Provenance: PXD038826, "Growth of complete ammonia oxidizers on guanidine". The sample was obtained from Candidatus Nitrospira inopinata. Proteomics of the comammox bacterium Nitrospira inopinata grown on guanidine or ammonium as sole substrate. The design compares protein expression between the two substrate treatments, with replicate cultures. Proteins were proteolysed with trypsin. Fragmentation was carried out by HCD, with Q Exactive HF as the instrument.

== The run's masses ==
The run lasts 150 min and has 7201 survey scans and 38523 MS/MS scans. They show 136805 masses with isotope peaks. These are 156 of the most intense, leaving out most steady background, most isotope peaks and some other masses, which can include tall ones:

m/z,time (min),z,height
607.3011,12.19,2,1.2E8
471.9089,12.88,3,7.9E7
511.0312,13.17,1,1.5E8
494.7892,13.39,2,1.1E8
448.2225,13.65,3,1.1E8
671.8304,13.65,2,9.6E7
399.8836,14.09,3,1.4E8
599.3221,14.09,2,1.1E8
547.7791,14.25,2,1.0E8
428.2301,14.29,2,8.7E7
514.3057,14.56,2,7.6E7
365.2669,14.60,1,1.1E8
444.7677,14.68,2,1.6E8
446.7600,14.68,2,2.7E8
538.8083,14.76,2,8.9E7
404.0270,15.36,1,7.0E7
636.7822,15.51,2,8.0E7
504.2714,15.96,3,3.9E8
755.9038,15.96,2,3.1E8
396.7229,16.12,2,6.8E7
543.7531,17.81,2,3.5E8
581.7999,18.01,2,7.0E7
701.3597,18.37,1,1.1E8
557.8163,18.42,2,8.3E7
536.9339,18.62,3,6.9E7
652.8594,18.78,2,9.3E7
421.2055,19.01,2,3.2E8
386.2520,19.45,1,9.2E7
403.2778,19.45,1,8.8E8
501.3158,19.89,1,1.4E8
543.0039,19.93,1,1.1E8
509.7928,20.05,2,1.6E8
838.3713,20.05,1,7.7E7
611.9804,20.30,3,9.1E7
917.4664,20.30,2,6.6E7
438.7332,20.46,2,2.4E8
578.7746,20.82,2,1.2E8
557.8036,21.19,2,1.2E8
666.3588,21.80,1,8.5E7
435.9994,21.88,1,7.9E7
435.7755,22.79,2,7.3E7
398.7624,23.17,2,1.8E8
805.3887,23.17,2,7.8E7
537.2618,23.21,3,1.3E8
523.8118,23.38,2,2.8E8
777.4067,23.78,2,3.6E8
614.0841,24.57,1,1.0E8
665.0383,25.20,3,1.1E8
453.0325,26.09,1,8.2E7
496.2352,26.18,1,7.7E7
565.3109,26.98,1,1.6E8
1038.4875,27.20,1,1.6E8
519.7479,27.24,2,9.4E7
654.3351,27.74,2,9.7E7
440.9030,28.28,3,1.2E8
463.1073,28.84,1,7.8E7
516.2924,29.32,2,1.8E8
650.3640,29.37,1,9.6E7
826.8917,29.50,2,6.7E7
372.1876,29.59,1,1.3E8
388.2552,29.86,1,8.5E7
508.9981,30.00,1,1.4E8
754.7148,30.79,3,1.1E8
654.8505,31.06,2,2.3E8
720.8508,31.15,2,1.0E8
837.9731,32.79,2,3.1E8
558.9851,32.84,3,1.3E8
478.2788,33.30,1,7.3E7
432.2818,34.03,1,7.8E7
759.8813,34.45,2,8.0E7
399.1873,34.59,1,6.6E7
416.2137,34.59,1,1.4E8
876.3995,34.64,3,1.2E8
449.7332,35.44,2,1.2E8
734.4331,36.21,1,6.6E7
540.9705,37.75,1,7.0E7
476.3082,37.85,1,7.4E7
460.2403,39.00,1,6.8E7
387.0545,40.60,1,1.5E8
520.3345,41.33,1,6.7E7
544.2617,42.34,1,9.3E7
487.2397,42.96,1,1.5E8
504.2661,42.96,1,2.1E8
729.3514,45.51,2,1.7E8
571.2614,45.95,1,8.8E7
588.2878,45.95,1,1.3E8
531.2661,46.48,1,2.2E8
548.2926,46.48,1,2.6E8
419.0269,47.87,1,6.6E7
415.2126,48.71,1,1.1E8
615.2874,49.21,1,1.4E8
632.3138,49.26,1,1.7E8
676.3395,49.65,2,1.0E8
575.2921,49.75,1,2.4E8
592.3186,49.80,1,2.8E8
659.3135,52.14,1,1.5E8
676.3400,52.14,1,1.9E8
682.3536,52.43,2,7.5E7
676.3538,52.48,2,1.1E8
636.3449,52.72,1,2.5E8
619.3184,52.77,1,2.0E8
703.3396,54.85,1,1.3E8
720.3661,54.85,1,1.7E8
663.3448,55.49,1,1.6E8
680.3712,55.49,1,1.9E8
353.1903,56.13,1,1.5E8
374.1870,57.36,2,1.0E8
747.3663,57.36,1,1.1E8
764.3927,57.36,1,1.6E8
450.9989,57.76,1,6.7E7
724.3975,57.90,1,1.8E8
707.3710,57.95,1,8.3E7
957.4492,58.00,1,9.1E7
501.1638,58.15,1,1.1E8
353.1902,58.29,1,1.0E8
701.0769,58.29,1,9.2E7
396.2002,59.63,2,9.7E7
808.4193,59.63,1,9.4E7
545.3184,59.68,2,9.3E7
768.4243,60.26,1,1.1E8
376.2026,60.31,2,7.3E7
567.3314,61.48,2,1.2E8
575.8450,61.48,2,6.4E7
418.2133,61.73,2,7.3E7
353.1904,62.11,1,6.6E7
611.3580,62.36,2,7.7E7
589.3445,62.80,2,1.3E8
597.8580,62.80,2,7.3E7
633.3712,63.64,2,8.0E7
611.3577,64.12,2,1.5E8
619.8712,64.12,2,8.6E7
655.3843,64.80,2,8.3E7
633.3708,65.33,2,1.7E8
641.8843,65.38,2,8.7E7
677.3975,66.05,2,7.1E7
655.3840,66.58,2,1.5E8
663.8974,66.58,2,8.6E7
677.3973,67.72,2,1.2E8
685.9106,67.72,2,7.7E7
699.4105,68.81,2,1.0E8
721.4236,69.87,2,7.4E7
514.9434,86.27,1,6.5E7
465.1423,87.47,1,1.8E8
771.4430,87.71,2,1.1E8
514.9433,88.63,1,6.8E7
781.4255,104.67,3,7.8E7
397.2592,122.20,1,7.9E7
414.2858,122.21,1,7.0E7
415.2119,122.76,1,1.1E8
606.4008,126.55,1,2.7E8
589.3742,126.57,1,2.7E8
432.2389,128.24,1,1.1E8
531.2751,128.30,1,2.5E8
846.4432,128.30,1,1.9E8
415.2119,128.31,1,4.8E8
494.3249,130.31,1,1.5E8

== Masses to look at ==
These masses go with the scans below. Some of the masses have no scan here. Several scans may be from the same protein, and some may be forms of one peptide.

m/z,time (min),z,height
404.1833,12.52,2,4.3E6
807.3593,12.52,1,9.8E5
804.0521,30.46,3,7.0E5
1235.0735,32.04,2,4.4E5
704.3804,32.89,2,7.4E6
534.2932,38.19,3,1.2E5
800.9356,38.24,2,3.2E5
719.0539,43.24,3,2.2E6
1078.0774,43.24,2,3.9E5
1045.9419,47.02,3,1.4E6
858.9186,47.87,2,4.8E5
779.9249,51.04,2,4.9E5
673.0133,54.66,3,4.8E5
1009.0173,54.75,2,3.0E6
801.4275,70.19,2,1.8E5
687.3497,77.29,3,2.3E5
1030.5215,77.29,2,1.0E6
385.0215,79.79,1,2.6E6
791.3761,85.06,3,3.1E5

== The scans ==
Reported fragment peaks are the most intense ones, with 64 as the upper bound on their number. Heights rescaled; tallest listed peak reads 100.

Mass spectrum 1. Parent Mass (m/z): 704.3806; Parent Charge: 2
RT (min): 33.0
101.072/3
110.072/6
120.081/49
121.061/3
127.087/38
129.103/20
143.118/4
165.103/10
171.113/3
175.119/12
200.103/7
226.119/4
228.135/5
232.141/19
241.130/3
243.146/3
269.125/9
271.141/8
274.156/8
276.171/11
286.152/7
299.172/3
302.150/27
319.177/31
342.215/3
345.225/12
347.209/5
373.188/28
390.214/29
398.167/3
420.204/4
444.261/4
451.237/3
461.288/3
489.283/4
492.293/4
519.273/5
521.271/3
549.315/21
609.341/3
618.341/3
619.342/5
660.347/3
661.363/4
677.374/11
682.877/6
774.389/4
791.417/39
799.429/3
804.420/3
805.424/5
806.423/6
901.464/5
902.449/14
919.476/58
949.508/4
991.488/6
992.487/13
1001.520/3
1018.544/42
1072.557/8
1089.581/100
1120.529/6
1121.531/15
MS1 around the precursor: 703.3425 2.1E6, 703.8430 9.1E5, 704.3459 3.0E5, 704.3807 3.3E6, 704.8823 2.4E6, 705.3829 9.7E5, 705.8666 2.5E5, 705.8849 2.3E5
Rank 1: FK(+43.01)AVQNQGFLGR
Assignment confidence: 0.50
Close rivals: (+43.01)-FKAVQNQGFLGR, 0.40
The site of the modification is ambiguous.
Fragment annotation, assuming the first:
| m/z | ion |
|---|---|
| 101.072 | Q immonium |
| 120.081 | F immonium |
| 143.118 | internal AV-CO |
| 171.113 | internal AV |
| 175.119 | y1 |
| 228.135 | internal VQ |
| 232.141 | y2 |
| 243.146 | internal K(+43.01)A |
| 299.172 | internal AVQ |
| 302.150 | b2-NH3 |
| 319.177 | b2 |
| 342.215 | internal K(+43.01)AV |
| 345.225 | y3 |
| 373.188 | b3-NH3 |
| 390.214 | b3 |
| 461.288 | a4 |
| 489.283 | b4 |
| 492.293 | y4 |
| 549.315 | y5 |
| 660.347 | y6-NH3 |
| 677.374 | y6 |
| 774.389 | y7-NH3 |
| 791.417 | y7 |
| 902.449 | y8-NH3 |
| 919.476 | y8 |
| 1001.520 | y9-NH3 |
| 1018.544 | y9 |
| 1072.557 | y10-NH3 |
| 1089.581 | y10 |

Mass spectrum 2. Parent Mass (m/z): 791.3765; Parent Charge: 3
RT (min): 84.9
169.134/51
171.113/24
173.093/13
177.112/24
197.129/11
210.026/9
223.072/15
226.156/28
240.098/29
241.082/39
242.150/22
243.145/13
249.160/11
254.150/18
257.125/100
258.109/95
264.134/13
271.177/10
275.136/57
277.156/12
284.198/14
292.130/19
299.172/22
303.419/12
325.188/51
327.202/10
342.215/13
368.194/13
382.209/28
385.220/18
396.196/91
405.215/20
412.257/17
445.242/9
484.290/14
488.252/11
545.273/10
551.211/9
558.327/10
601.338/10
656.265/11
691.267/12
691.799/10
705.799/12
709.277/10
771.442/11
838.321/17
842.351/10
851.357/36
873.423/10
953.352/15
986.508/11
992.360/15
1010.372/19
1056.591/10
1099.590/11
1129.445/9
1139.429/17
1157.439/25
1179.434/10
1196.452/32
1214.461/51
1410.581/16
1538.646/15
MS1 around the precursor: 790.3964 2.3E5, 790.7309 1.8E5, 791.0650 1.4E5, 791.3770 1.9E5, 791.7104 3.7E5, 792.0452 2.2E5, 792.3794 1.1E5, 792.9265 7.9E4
Rank 1: TN(+0.98)GYNSAEDGFGPVQYLLGIQQ
Assignment confidence: 0.75
Close rivals: TNGYN(+0.98)SAEDGFGPVQYLLGIQQ, 0.15
The site of the modification is ambiguous.
Fragment annotation, assuming the first:
| m/z | ion |
|---|---|
| 254.150 | internal GPV |
| 257.125 | y2-H2O |
| 258.109 | y2-NH3 |
| 275.136 | y2 |
| 284.198 | internal LLG |
| 299.172 | internal GIQ |
| 325.188 | internal PVQ |
| 382.209 | internal GPVQ |
| 405.215 | internal QYL |
| 412.257 | internal LGIQ |
| 445.242 | y4 |
| 488.252 | internal PVQY |
| 551.211 | b5 |
| 558.327 | y5 |
| 601.338 | internal PVQYL |
| 691.267 | b7-H2O |
| 709.277 | b7 |
| 838.321 | b8 |
| 953.352 | b9 |
| 992.360 | b10-H2O |
| 1010.372 | b10 |
| 1129.445 | a11 |
| 1139.429 | b11-H2O |
| 1157.439 | b11 |
| 1196.452 | b12-H2O |
| 1214.461 | b12 |
| 1410.581 | b14 |
| 1538.646 | b15 |

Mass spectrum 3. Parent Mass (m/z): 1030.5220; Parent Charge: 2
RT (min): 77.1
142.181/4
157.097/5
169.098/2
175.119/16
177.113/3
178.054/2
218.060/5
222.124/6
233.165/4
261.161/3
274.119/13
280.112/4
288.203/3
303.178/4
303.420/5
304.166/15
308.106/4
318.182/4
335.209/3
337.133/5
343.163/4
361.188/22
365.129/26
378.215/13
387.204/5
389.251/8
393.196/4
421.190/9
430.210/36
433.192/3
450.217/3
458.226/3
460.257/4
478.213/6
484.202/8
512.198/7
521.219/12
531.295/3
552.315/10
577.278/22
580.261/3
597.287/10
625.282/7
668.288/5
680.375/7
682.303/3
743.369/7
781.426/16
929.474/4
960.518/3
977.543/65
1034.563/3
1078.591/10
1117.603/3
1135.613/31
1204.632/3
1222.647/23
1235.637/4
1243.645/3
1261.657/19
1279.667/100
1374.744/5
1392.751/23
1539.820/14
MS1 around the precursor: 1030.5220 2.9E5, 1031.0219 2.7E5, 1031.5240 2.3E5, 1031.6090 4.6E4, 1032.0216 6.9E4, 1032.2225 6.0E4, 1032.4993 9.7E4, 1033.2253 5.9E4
Rank 1: (+43.01)-LFGC(+57.02)FIGSGTPVTQYTIR
Assignment confidence: 0.90
Close rivals: none found
Fragment annotation:
| m/z | ion |
|---|---|
| 157.097 | b1 |
| 175.119 | y1 |
| 218.060 | internal GC(+57.02) |
| 233.165 | internal FI-CO |
| 261.161 | internal FI |
| 280.112 | internal C(+57.02)F-CO |
| 288.203 | y2 |
| 304.166 | b2 |
| 308.106 | internal C(+57.02)F |
| 318.182 | internal FIG |
| 343.163 | internal SGTP |
| 361.188 | b3 |
| 365.129 | internal FGC(+57.02) |
| 389.251 | y3 |
| 421.190 | internal C(+57.02)FI |
| 478.213 | internal GC(+57.02)FI |
| 512.198 | internal FGC(+57.02)F |
| 521.219 | b4 |
| 552.315 | y4 |
| 668.288 | b5 |
| 680.375 | y5 |
| 781.426 | y6 |
| 960.518 | y8-NH3 |
| 977.543 | y8 |
| 1078.591 | y9 |
| 1117.603 | y10-H2O |
| 1135.613 | y10 |
| 1204.632 | y11-H2O |
| 1222.647 | y11 |
| 1261.657 | y12-H2O |
| 1279.667 | y12 |
| 1374.744 | y13-H2O |
| 1392.751 | y13 |
| 1539.820 | y14 |

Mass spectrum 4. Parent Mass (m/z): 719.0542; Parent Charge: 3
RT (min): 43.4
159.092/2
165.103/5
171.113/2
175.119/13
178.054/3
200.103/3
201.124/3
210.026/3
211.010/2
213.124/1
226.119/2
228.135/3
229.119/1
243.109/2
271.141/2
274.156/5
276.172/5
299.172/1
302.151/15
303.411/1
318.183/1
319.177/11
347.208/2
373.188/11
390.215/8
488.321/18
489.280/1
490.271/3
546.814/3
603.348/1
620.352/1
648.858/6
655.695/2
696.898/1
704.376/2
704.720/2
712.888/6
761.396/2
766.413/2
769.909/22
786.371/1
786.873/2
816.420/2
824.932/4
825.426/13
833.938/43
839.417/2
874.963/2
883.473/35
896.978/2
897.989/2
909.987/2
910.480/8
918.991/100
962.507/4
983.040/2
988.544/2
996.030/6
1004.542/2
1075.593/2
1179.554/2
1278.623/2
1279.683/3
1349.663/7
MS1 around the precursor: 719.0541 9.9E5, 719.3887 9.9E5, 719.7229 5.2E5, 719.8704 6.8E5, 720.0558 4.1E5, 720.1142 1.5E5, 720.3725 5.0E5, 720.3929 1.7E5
Rank 1: FK(+43.01)AVQNQGFLGRYDLTVR
Assignment confidence: 0.85
Close rivals: none found
Fragment annotation:
| m/z | ion |
|---|---|
| 171.113 | internal AV |
| 175.119 | y1 |
| 201.124 | internal TV |
| 228.135 | internal VQ |
| 229.119 | internal DL |
| 243.109 | internal QN |
| 299.172 | internal AVQ |
| 302.151 | b2-NH3 |
| 318.183 | internal GFL |
| 319.177 | b2 |
| 373.188 | b3-NH3 |
| 390.215 | b3 |
| 488.321 | y4 |
| 489.280 | b4 |
| 490.271 | y8++ |
| 546.814 | y9++ |
| 603.348 | y5 |
| 620.352 | y10++ |
| 648.858 | y11++ |
| 704.376 | y12-NH3++ |
| 712.888 | y12++ |
| 761.396 | y13-NH3++ |
| 766.413 | y6 |
| 769.909 | y13++ |
| 824.932 | y14-H2O++ |
| 833.938 | y14++ |
| 874.963 | y15-NH3++ |
| 883.473 | y15++ |
| 909.987 | y16-H2O++ |
| 910.480 | y16-NH3++ |
| 918.991 | y16++ |
| 962.507 | y8-NH3 |
| 996.030 | y17-NH3++ |
| 1004.542 | y17++ |
| 1075.593 | y9-NH3 |
| 1279.683 | y11-NH3 |

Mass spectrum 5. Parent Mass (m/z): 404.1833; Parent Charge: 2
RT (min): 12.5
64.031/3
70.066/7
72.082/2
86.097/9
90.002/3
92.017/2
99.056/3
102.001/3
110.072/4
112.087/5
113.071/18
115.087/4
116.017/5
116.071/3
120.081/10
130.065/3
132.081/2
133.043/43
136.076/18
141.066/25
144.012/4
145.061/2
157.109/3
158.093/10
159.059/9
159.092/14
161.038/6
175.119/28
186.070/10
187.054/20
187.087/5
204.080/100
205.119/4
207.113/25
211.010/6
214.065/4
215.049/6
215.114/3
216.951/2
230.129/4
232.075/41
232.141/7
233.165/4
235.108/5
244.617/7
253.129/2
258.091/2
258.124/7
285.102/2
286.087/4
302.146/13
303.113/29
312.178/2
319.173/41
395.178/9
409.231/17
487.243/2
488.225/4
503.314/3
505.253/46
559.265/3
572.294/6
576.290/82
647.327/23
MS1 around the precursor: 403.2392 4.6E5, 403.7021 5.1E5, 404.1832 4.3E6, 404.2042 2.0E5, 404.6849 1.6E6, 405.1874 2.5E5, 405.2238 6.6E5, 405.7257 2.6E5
Rank 1: C(+57.02)AAWSGR
Assignment confidence: 0.99
Close rivals: none found
Fragment annotation:
| m/z | ion |
|---|---|
| 112.087 | R-NH3 immonium |
| 133.043 | a1 |
| 145.061 | internal SG |
| 157.109 | y1-H2O |
| 158.093 | y1-NH3 |
| 159.092 | W immonium |
| 175.119 | y1 |
| 204.080 | a2 |
| 214.065 | b2-H2O |
| 215.114 | y2-NH3 |
| 230.129 | internal AW-CO |
| 232.075 | b2 |
| 232.141 | y2 |
| 244.617 | y4-NH3++ |
| 253.129 | y4++ |
| 258.124 | internal AW |
| 285.102 | b3-H2O |
| 302.146 | y3-NH3 |
| 303.113 | b3 |
| 319.173 | y3 |
| 395.178 | prec-H2O++ |
| 487.243 | y4-H2O |
| 488.225 | y4-NH3 |
| 505.253 | y4 |
| 559.265 | y5-NH3 |
| 576.290 | y5 |
| 647.327 | y6 |

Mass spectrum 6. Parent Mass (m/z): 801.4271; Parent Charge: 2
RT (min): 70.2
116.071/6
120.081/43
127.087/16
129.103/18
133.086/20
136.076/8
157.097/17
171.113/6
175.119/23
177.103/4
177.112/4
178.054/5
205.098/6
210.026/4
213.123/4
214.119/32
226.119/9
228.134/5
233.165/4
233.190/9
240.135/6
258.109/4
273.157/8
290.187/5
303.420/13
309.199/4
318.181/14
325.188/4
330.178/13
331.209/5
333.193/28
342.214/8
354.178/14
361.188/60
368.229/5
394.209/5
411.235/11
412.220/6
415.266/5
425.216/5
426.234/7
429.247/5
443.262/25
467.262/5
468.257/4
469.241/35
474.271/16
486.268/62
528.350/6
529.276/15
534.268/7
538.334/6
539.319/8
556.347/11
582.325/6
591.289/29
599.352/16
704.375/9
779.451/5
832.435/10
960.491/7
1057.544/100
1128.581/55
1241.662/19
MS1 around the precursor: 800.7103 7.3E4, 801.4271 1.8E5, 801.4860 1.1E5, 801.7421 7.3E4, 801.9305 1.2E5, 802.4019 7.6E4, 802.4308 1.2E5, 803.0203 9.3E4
Rank 1: (+43.01)-IGFIAPQQIGPFDR
Assignment confidence: 0.90
Close rivals: none found
Fragment annotation:
| m/z | ion |
|---|---|
| 120.081 | F immonium |
| 129.103 | a1 |
| 157.097 | b1 |
| 171.113 | internal IG |
| 175.119 | y1 |
| 177.103 | internal GF-CO |
| 205.098 | internal GF |
| 214.119 | b2 |
| 226.119 | internal PQ |
| 318.181 | internal GFI |
| 333.193 | a3 |
| 354.178 | internal PQQ |
| 361.188 | b3 |
| 425.216 | internal APQQ |
| 467.262 | internal PQQI |
| 474.271 | b4 |
| 529.276 | y9++ |
| 534.268 | y4 |
| 591.289 | y5 |
| 704.375 | y6 |
| 832.435 | y7 |
| 960.491 | y8 |
| 1057.544 | y9 |
| 1128.581 | y10 |
| 1241.662 | y11 |

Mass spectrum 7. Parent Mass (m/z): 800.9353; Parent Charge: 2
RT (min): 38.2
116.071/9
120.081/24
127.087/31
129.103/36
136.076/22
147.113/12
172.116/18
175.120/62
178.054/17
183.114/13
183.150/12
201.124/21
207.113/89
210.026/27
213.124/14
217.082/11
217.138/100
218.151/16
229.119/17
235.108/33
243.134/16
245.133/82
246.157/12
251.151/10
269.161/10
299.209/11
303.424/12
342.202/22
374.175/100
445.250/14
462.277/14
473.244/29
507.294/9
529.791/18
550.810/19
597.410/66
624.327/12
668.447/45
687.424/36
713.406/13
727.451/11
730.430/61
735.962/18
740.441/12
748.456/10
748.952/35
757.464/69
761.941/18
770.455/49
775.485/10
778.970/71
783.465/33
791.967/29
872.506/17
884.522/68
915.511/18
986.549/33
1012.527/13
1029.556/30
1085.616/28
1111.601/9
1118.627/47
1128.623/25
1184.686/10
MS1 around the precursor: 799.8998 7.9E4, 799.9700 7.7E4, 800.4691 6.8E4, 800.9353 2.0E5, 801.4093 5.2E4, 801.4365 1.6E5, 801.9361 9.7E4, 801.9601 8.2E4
Rank 1: MLEVVNGQPK(+43.01)MLAK
Assignment confidence: 0.90
Close rivals: none found
Fragment annotation:
| m/z | ion |
|---|---|
| 129.103 | y1-H2O |
| 147.113 | y1 |
| 201.124 | y2-NH3 |
| 217.138 | a2 |
| 218.151 | y2 |
| 245.133 | b2 |
| 342.202 | internal LEV |
| 374.175 | b3 |
| 445.250 | y4-NH3 |
| 462.277 | y4 |
| 473.244 | b4 |
| 713.406 | y6-NH3 |
| 730.430 | y6 |
| 915.511 | y8 |
| 1012.527 | y9-NH3 |
| 1029.556 | y9 |
| 1111.601 | y10-NH3 |
| 1128.623 | y10 |

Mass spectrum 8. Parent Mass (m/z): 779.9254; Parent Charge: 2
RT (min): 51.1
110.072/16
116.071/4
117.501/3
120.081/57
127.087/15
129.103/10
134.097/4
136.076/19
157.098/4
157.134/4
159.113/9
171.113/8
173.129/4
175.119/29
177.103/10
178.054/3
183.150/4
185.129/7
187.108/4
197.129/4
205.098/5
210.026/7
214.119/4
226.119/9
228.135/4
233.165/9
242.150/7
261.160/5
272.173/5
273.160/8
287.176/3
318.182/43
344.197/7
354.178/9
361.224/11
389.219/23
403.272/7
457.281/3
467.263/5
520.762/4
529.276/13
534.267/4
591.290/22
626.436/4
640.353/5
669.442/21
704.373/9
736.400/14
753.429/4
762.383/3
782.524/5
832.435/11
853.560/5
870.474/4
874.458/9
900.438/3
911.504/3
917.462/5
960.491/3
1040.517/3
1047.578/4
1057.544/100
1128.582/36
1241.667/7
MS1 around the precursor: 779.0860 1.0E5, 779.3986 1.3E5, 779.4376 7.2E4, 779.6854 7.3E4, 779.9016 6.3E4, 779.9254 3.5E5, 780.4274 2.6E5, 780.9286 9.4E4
Relative to scan 6, this peptide measures about 43.00 Da lighter. Shared peaks include scan 6's y5, y6, y7, y8, y9, y9++, y10 and y11. Shifted by that mass: that scan's b2 to 171.113, b3 to 318.182.
Rank 1: IGFIAPQQIGPFDR
Assignment confidence: 0.99
Close rivals: none found
Fragment annotation:
| m/z | ion |
|---|---|
| 120.081 | F immonium |
| 157.134 | internal IA-CO |
| 171.113 | b2 |
| 175.119 | y1 |
| 177.103 | internal GF-CO |
| 185.129 | internal IA |
| 205.098 | internal GF |
| 226.119 | internal PQ |
| 233.165 | internal FI-CO |
| 242.150 | internal QI |
| 261.160 | internal FI |
| 318.182 | b3 |
| 354.178 | internal PQQ |
| 389.219 | internal GFIA |
| 467.263 | internal PQQI |
| 520.762 | y9-NH3++ |
| 529.276 | y9++ |
| 534.267 | y4 |
| 591.290 | y5 |
| 704.373 | y6 |
| 832.435 | y7 |
| 960.491 | y8 |
| 1040.517 | y9-NH3 |
| 1057.544 | y9 |
| 1128.582 | y10 |
| 1241.667 | y11 |

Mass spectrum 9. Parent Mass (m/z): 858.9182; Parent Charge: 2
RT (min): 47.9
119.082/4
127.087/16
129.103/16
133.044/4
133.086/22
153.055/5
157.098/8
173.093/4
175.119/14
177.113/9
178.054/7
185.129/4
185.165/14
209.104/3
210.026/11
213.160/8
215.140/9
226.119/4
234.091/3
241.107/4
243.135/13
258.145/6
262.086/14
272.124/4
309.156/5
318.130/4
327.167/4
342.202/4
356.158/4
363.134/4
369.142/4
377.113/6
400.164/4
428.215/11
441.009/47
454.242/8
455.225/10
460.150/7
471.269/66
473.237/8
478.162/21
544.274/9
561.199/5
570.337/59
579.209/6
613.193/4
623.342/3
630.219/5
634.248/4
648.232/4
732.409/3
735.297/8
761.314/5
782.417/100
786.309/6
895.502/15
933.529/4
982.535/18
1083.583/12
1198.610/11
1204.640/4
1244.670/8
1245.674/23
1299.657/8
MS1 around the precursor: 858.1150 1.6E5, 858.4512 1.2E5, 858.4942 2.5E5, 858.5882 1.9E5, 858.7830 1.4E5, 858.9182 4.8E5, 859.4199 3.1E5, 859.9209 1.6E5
Rank 1: (+43.01)-ITC(+57.02)TDTSLPDVPQAR
Assignment confidence: 0.90
Close rivals: none found
Fragment annotation:
| m/z | ion |
|---|---|
| 129.103 | a1 |
| 133.044 | C(cam) immonium |
| 157.098 | b1 |
| 175.119 | y1 |
| 226.119 | internal PQ |
| 234.091 | internal TC(+57.02)-CO |
| 258.145 | b2 |
| 262.086 | internal TC(+57.02) |
| 318.130 | internal TDT |
| 363.134 | internal TC(+57.02)T |
| 377.113 | internal C(+57.02)TD |
| 400.164 | b3-H2O |
| 454.242 | y4-NH3 |
| 471.269 | y4 |
| 478.162 | internal TC(+57.02)TD |
| 570.337 | y5 |
| 634.248 | b5 |
| 735.297 | b6 |
| 782.417 | y7 |
| 895.502 | y8 |
| 982.535 | y9 |
| 1083.583 | y10 |
| 1198.610 | y11 |
| 1299.657 | y12 |

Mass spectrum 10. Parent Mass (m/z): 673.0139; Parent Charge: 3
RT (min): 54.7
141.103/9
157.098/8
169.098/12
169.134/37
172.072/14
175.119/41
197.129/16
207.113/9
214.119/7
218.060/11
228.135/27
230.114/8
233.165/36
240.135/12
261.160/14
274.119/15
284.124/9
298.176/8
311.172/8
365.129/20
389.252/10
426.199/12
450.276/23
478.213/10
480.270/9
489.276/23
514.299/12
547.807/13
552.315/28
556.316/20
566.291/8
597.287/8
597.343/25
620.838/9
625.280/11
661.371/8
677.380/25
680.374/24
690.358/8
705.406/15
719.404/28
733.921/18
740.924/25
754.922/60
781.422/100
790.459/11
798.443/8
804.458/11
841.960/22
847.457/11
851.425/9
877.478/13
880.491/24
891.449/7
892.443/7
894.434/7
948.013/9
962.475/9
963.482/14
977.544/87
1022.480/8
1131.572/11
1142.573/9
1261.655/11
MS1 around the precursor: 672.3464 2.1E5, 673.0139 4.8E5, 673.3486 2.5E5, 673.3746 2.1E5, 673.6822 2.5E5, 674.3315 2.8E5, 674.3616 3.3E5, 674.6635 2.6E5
Compared with scan 3, this peptide measures about 43.01 Da lighter. Shared peaks include scan 3's y1, y3, y4, y5, y6 and y8. Shifted by that mass: scan 3's b2 to 261.160, b4 to 478.213, b5 to 625.280.
Rank 1: LFGC(+57.02)FIGSGTPVTQYTIR
Assignment confidence: 0.99
Close rivals: none found
Fragment annotation:
| m/z | ion |
|---|---|
| 175.119 | y1 |
| 233.165 | a2 |
| 261.160 | b2 |
| 298.176 | internal TPV |
| 365.129 | internal FGC(+57.02) |
| 389.252 | y3 |
| 478.213 | b4 |
| 480.270 | y8-H2O++ |
| 489.276 | y8++ |
| 552.315 | y4 |
| 597.287 | a5 |
| 625.280 | b5 |
| 680.374 | y5 |
| 781.422 | y6 |
| 880.491 | y7 |
| 977.544 | y8 |
| 1022.480 | b10-H2O |
| 1261.655 | y12-H2O |

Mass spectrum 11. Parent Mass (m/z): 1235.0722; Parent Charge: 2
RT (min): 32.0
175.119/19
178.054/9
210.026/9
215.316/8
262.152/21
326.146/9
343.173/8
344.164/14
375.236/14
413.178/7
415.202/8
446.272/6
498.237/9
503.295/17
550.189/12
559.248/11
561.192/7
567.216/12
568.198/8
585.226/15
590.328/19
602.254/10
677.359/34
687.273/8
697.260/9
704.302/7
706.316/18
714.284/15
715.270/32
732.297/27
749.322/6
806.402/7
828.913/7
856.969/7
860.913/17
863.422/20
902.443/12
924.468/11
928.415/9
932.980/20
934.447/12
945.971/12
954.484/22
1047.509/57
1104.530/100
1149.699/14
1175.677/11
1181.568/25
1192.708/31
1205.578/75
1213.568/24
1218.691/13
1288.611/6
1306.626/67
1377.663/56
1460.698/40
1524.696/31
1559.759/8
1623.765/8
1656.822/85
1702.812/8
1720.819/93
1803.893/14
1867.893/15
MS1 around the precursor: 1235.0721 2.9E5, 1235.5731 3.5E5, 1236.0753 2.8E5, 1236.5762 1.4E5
Rank 1: K(+43.01)GNSGDFPVM(+15.99)ATTGPSGESSGALSR
Assignment confidence: 0.55
Close rivals: (+43.01)-KGNSGDFPVM(+15.99)ATTGPSGESSGALSR, 0.35
The site of the modification is ambiguous.
Fragment annotation, assuming the first:
| m/z | ion |
|---|---|
| 175.119 | y1 |
| 262.152 | y2 |
| 326.146 | b3-NH3 |
| 343.173 | b3 |
| 344.164 | internal PVM(+15.99) |
| 375.236 | y3 |
| 413.178 | b4-NH3 |
| 415.202 | internal PVM(+15.99)A |
| 446.272 | y4 |
| 503.295 | y5 |
| 585.226 | b6-NH3 |
| 590.328 | y6 |
| 602.254 | b6 |
| 677.359 | y7 |
| 732.297 | b7-NH3 |
| 749.322 | b7 |
| 806.402 | y8 |
| 828.913 | y18-CH4SO++ |
| 860.913 | y18++ |
| 863.422 | y9 |
| 902.443 | y19-CH4SO++ |
| 928.415 | b9-NH3 |
| 934.447 | y19++ |
| 1047.509 | y11 |
| 1104.530 | y12 |
| 1205.578 | y13 |
| 1288.611 | y14-H2O |
| 1306.626 | y14 |
| 1377.663 | y15 |
| 1460.698 | y16-CH4SO |
| 1524.696 | y16 |
| 1559.759 | y17-CH4SO |
| 1623.765 | y17 |
| 1656.822 | y18-CH4SO |
| 1702.812 | y18-H2O |
| 1720.819 | y18 |
| 1803.893 | y19-CH4SO |
| 1867.893 | y19 |

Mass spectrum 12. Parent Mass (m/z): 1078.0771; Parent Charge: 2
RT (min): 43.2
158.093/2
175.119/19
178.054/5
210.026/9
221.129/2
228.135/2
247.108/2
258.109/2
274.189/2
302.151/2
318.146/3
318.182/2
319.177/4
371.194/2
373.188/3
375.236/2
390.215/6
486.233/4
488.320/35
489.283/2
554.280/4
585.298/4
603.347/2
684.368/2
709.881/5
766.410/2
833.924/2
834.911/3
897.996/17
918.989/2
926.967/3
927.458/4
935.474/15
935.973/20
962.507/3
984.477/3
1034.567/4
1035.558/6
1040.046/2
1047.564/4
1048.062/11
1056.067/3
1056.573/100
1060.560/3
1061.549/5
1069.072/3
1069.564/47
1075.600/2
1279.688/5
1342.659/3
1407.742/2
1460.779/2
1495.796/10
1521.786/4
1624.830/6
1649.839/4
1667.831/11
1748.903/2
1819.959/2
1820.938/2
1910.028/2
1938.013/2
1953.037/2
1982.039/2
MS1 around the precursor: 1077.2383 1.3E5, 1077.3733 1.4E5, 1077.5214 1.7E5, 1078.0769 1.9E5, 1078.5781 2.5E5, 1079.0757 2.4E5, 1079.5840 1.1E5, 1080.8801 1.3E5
Rank 1: FK(+43.01)AVQNQGFLGRYDLTVR
Assignment confidence: 0.45
Close rivals: (+43.01)-FKAVQNQGFLGRYDLTVR, 0.45
The site of the modification is ambiguous.
Fragment annotation, assuming the first:
| m/z | ion |
|---|---|
| 158.093 | y1-NH3 |
| 175.119 | y1 |
| 274.189 | y2 |
| 302.151 | b2-NH3 |
| 318.182 | internal GFL |
| 319.177 | b2 |
| 373.188 | b3-NH3 |
| 375.236 | y3 |
| 390.215 | b3 |
| 488.320 | y4 |
| 489.283 | b4 |
| 603.347 | y5 |
| 766.410 | y6 |
| 918.989 | y16++ |
| 962.507 | y8-NH3 |
| 1069.072 | prec-H2O++ |
| 1069.564 | prec-NH3++ |
| 1075.600 | y9-NH3 |
| 1279.688 | y11-NH3 |
| 1407.742 | y12-NH3 |
| 1521.786 | y13-NH3 |
| 1667.831 | b14 |
| 1748.903 | y15-NH3 |
| 1819.959 | y16-NH3 |

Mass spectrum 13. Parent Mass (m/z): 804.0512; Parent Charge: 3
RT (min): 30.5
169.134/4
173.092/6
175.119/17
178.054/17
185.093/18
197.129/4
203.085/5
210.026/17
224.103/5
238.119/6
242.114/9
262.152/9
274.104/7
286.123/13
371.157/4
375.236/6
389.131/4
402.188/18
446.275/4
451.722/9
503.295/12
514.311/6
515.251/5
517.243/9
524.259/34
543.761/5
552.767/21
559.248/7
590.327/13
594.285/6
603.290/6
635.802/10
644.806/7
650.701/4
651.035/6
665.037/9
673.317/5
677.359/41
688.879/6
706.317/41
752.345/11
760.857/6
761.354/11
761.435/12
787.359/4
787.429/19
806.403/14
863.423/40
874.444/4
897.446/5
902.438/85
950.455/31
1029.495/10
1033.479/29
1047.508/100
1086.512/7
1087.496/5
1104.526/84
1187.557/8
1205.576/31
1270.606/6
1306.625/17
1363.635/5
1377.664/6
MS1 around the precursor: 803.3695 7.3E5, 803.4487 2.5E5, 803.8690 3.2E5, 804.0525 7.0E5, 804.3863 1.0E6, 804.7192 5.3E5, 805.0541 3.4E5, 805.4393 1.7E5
Rank 1: KGNSGDFPVMATTGPSGESSGALSR
Assignment confidence: 0.99
Close rivals: none found
Fragment annotation:
| m/z | ion |
|---|---|
| 169.134 | internal PV-CO |
| 173.092 | internal AT |
| 175.119 | y1 |
| 185.093 | internal PS |
| 197.129 | internal PV |
| 203.085 | internal MA |
| 224.103 | internal GPS-H2O |
| 242.114 | internal GPS |
| 262.152 | y2 |
| 274.104 | internal SGE |
| 371.157 | internal PSGE |
| 375.236 | y3 |
| 402.188 | b8++ |
| 446.275 | y4 |
| 451.722 | b9++ |
| 503.295 | y5 |
| 515.251 | y11-H2O++ |
| 517.243 | b10++ |
| 524.259 | y11++ |
| 543.761 | b11-H2O++ |
| 552.767 | b11++ |
| 559.248 | b6 |
| 590.327 | y6 |
| 594.285 | b12-H2O++ |
| 603.290 | b12++ |
| 644.806 | b13-H2O++ |
| 673.317 | b14-H2O++ |
| 677.359 | y7 |
| 706.317 | b7 |
| 761.354 | y24+++ |
| 806.403 | y8 |
| 863.423 | y9 |
| 874.444 | a9 |
| 902.438 | b9 |
| 950.455 | y10 |
| 1029.495 | y11-H2O |
| 1033.479 | b10 |
| 1047.508 | y11 |
| 1086.512 | b11-H2O |
| 1087.496 | b11-NH3 |
| 1104.526 | b11 |
| 1187.557 | b12-H2O |
| 1205.576 | prec++ |
| 1363.635 | b14 |
| 1377.664 | y15 |

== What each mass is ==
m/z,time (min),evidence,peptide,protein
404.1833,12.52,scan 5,C(+57.02)AAWSGR,Uncharacterized protein (A0A0S4KTC6)
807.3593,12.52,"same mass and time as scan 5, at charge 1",C(+57.02)AAWSGR,Uncharacterized protein (A0A0S4KTC6)
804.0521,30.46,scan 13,KGNSGDFPVMATTGPSGESSGALSR,Uncharacterized protein (A0A0S4KTC6)
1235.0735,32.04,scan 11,K(+43.01)GNSGDFPVM(+15.99)ATTGPSGESSGALSR (site uncertain),Uncharacterized protein (A0A0S4KTC6)
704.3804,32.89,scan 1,FK(+43.01)AVQNQGFLGR (site uncertain),Uncharacterized protein (A0A0S4KTC6)
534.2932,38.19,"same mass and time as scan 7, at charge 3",MLEVVNGQPK(+43.01)MLAK,Uncharacterized protein (A0A0S4KTC6)
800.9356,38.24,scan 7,MLEVVNGQPK(+43.01)MLAK,Uncharacterized protein (A0A0S4KTC6)
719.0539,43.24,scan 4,FK(+43.01)AVQNQGFLGRYDLTVR,Uncharacterized protein (A0A0S4KTC6)
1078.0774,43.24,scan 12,FK(+43.01)AVQNQGFLGRYDLTVR (site uncertain),Uncharacterized protein (A0A0S4KTC6)
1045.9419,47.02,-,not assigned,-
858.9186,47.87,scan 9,(+43.01)-ITC(+57.02)TDTSLPDVPQAR,Uncharacterized protein (A0A0S4KTC6)
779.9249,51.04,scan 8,IGFIAPQQIGPFDR,Uncharacterized protein (A0A0S4KTC6)
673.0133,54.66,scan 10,LFGC(+57.02)FIGSGTPVTQYTIR,Uncharacterized protein (A0A0S4KTC6)
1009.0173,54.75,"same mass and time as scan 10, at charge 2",LFGC(+57.02)FIGSGTPVTQYTIR,Uncharacterized protein (A0A0S4KTC6)
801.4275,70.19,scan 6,(+43.01)-IGFIAPQQIGPFDR,Uncharacterized protein (A0A0S4KTC6)
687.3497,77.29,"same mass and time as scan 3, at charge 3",(+43.01)-LFGC(+57.02)FIGSGTPVTQYTIR,Uncharacterized protein (A0A0S4KTC6)
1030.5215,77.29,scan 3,(+43.01)-LFGC(+57.02)FIGSGTPVTQYTIR,Uncharacterized protein (A0A0S4KTC6)
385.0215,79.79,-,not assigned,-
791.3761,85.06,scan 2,TN(+0.98)GYNSAEDGFGPVQYLLGIQQ (site uncertain),Uncharacterized protein (A0A0S4KTC6)

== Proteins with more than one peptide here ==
- Scans 1, 2, 3, 4, 5, 6, 7, 8, 9, 10, 11, 12 and 13: 9 peptides of Uncharacterized protein (NITINOP_1582, A0A0S4KTC6, Candidatus Nitrospira). These scans cover residues 402-423, 426-443, 469-496, 599-641 and 704-725 of its 725 residues.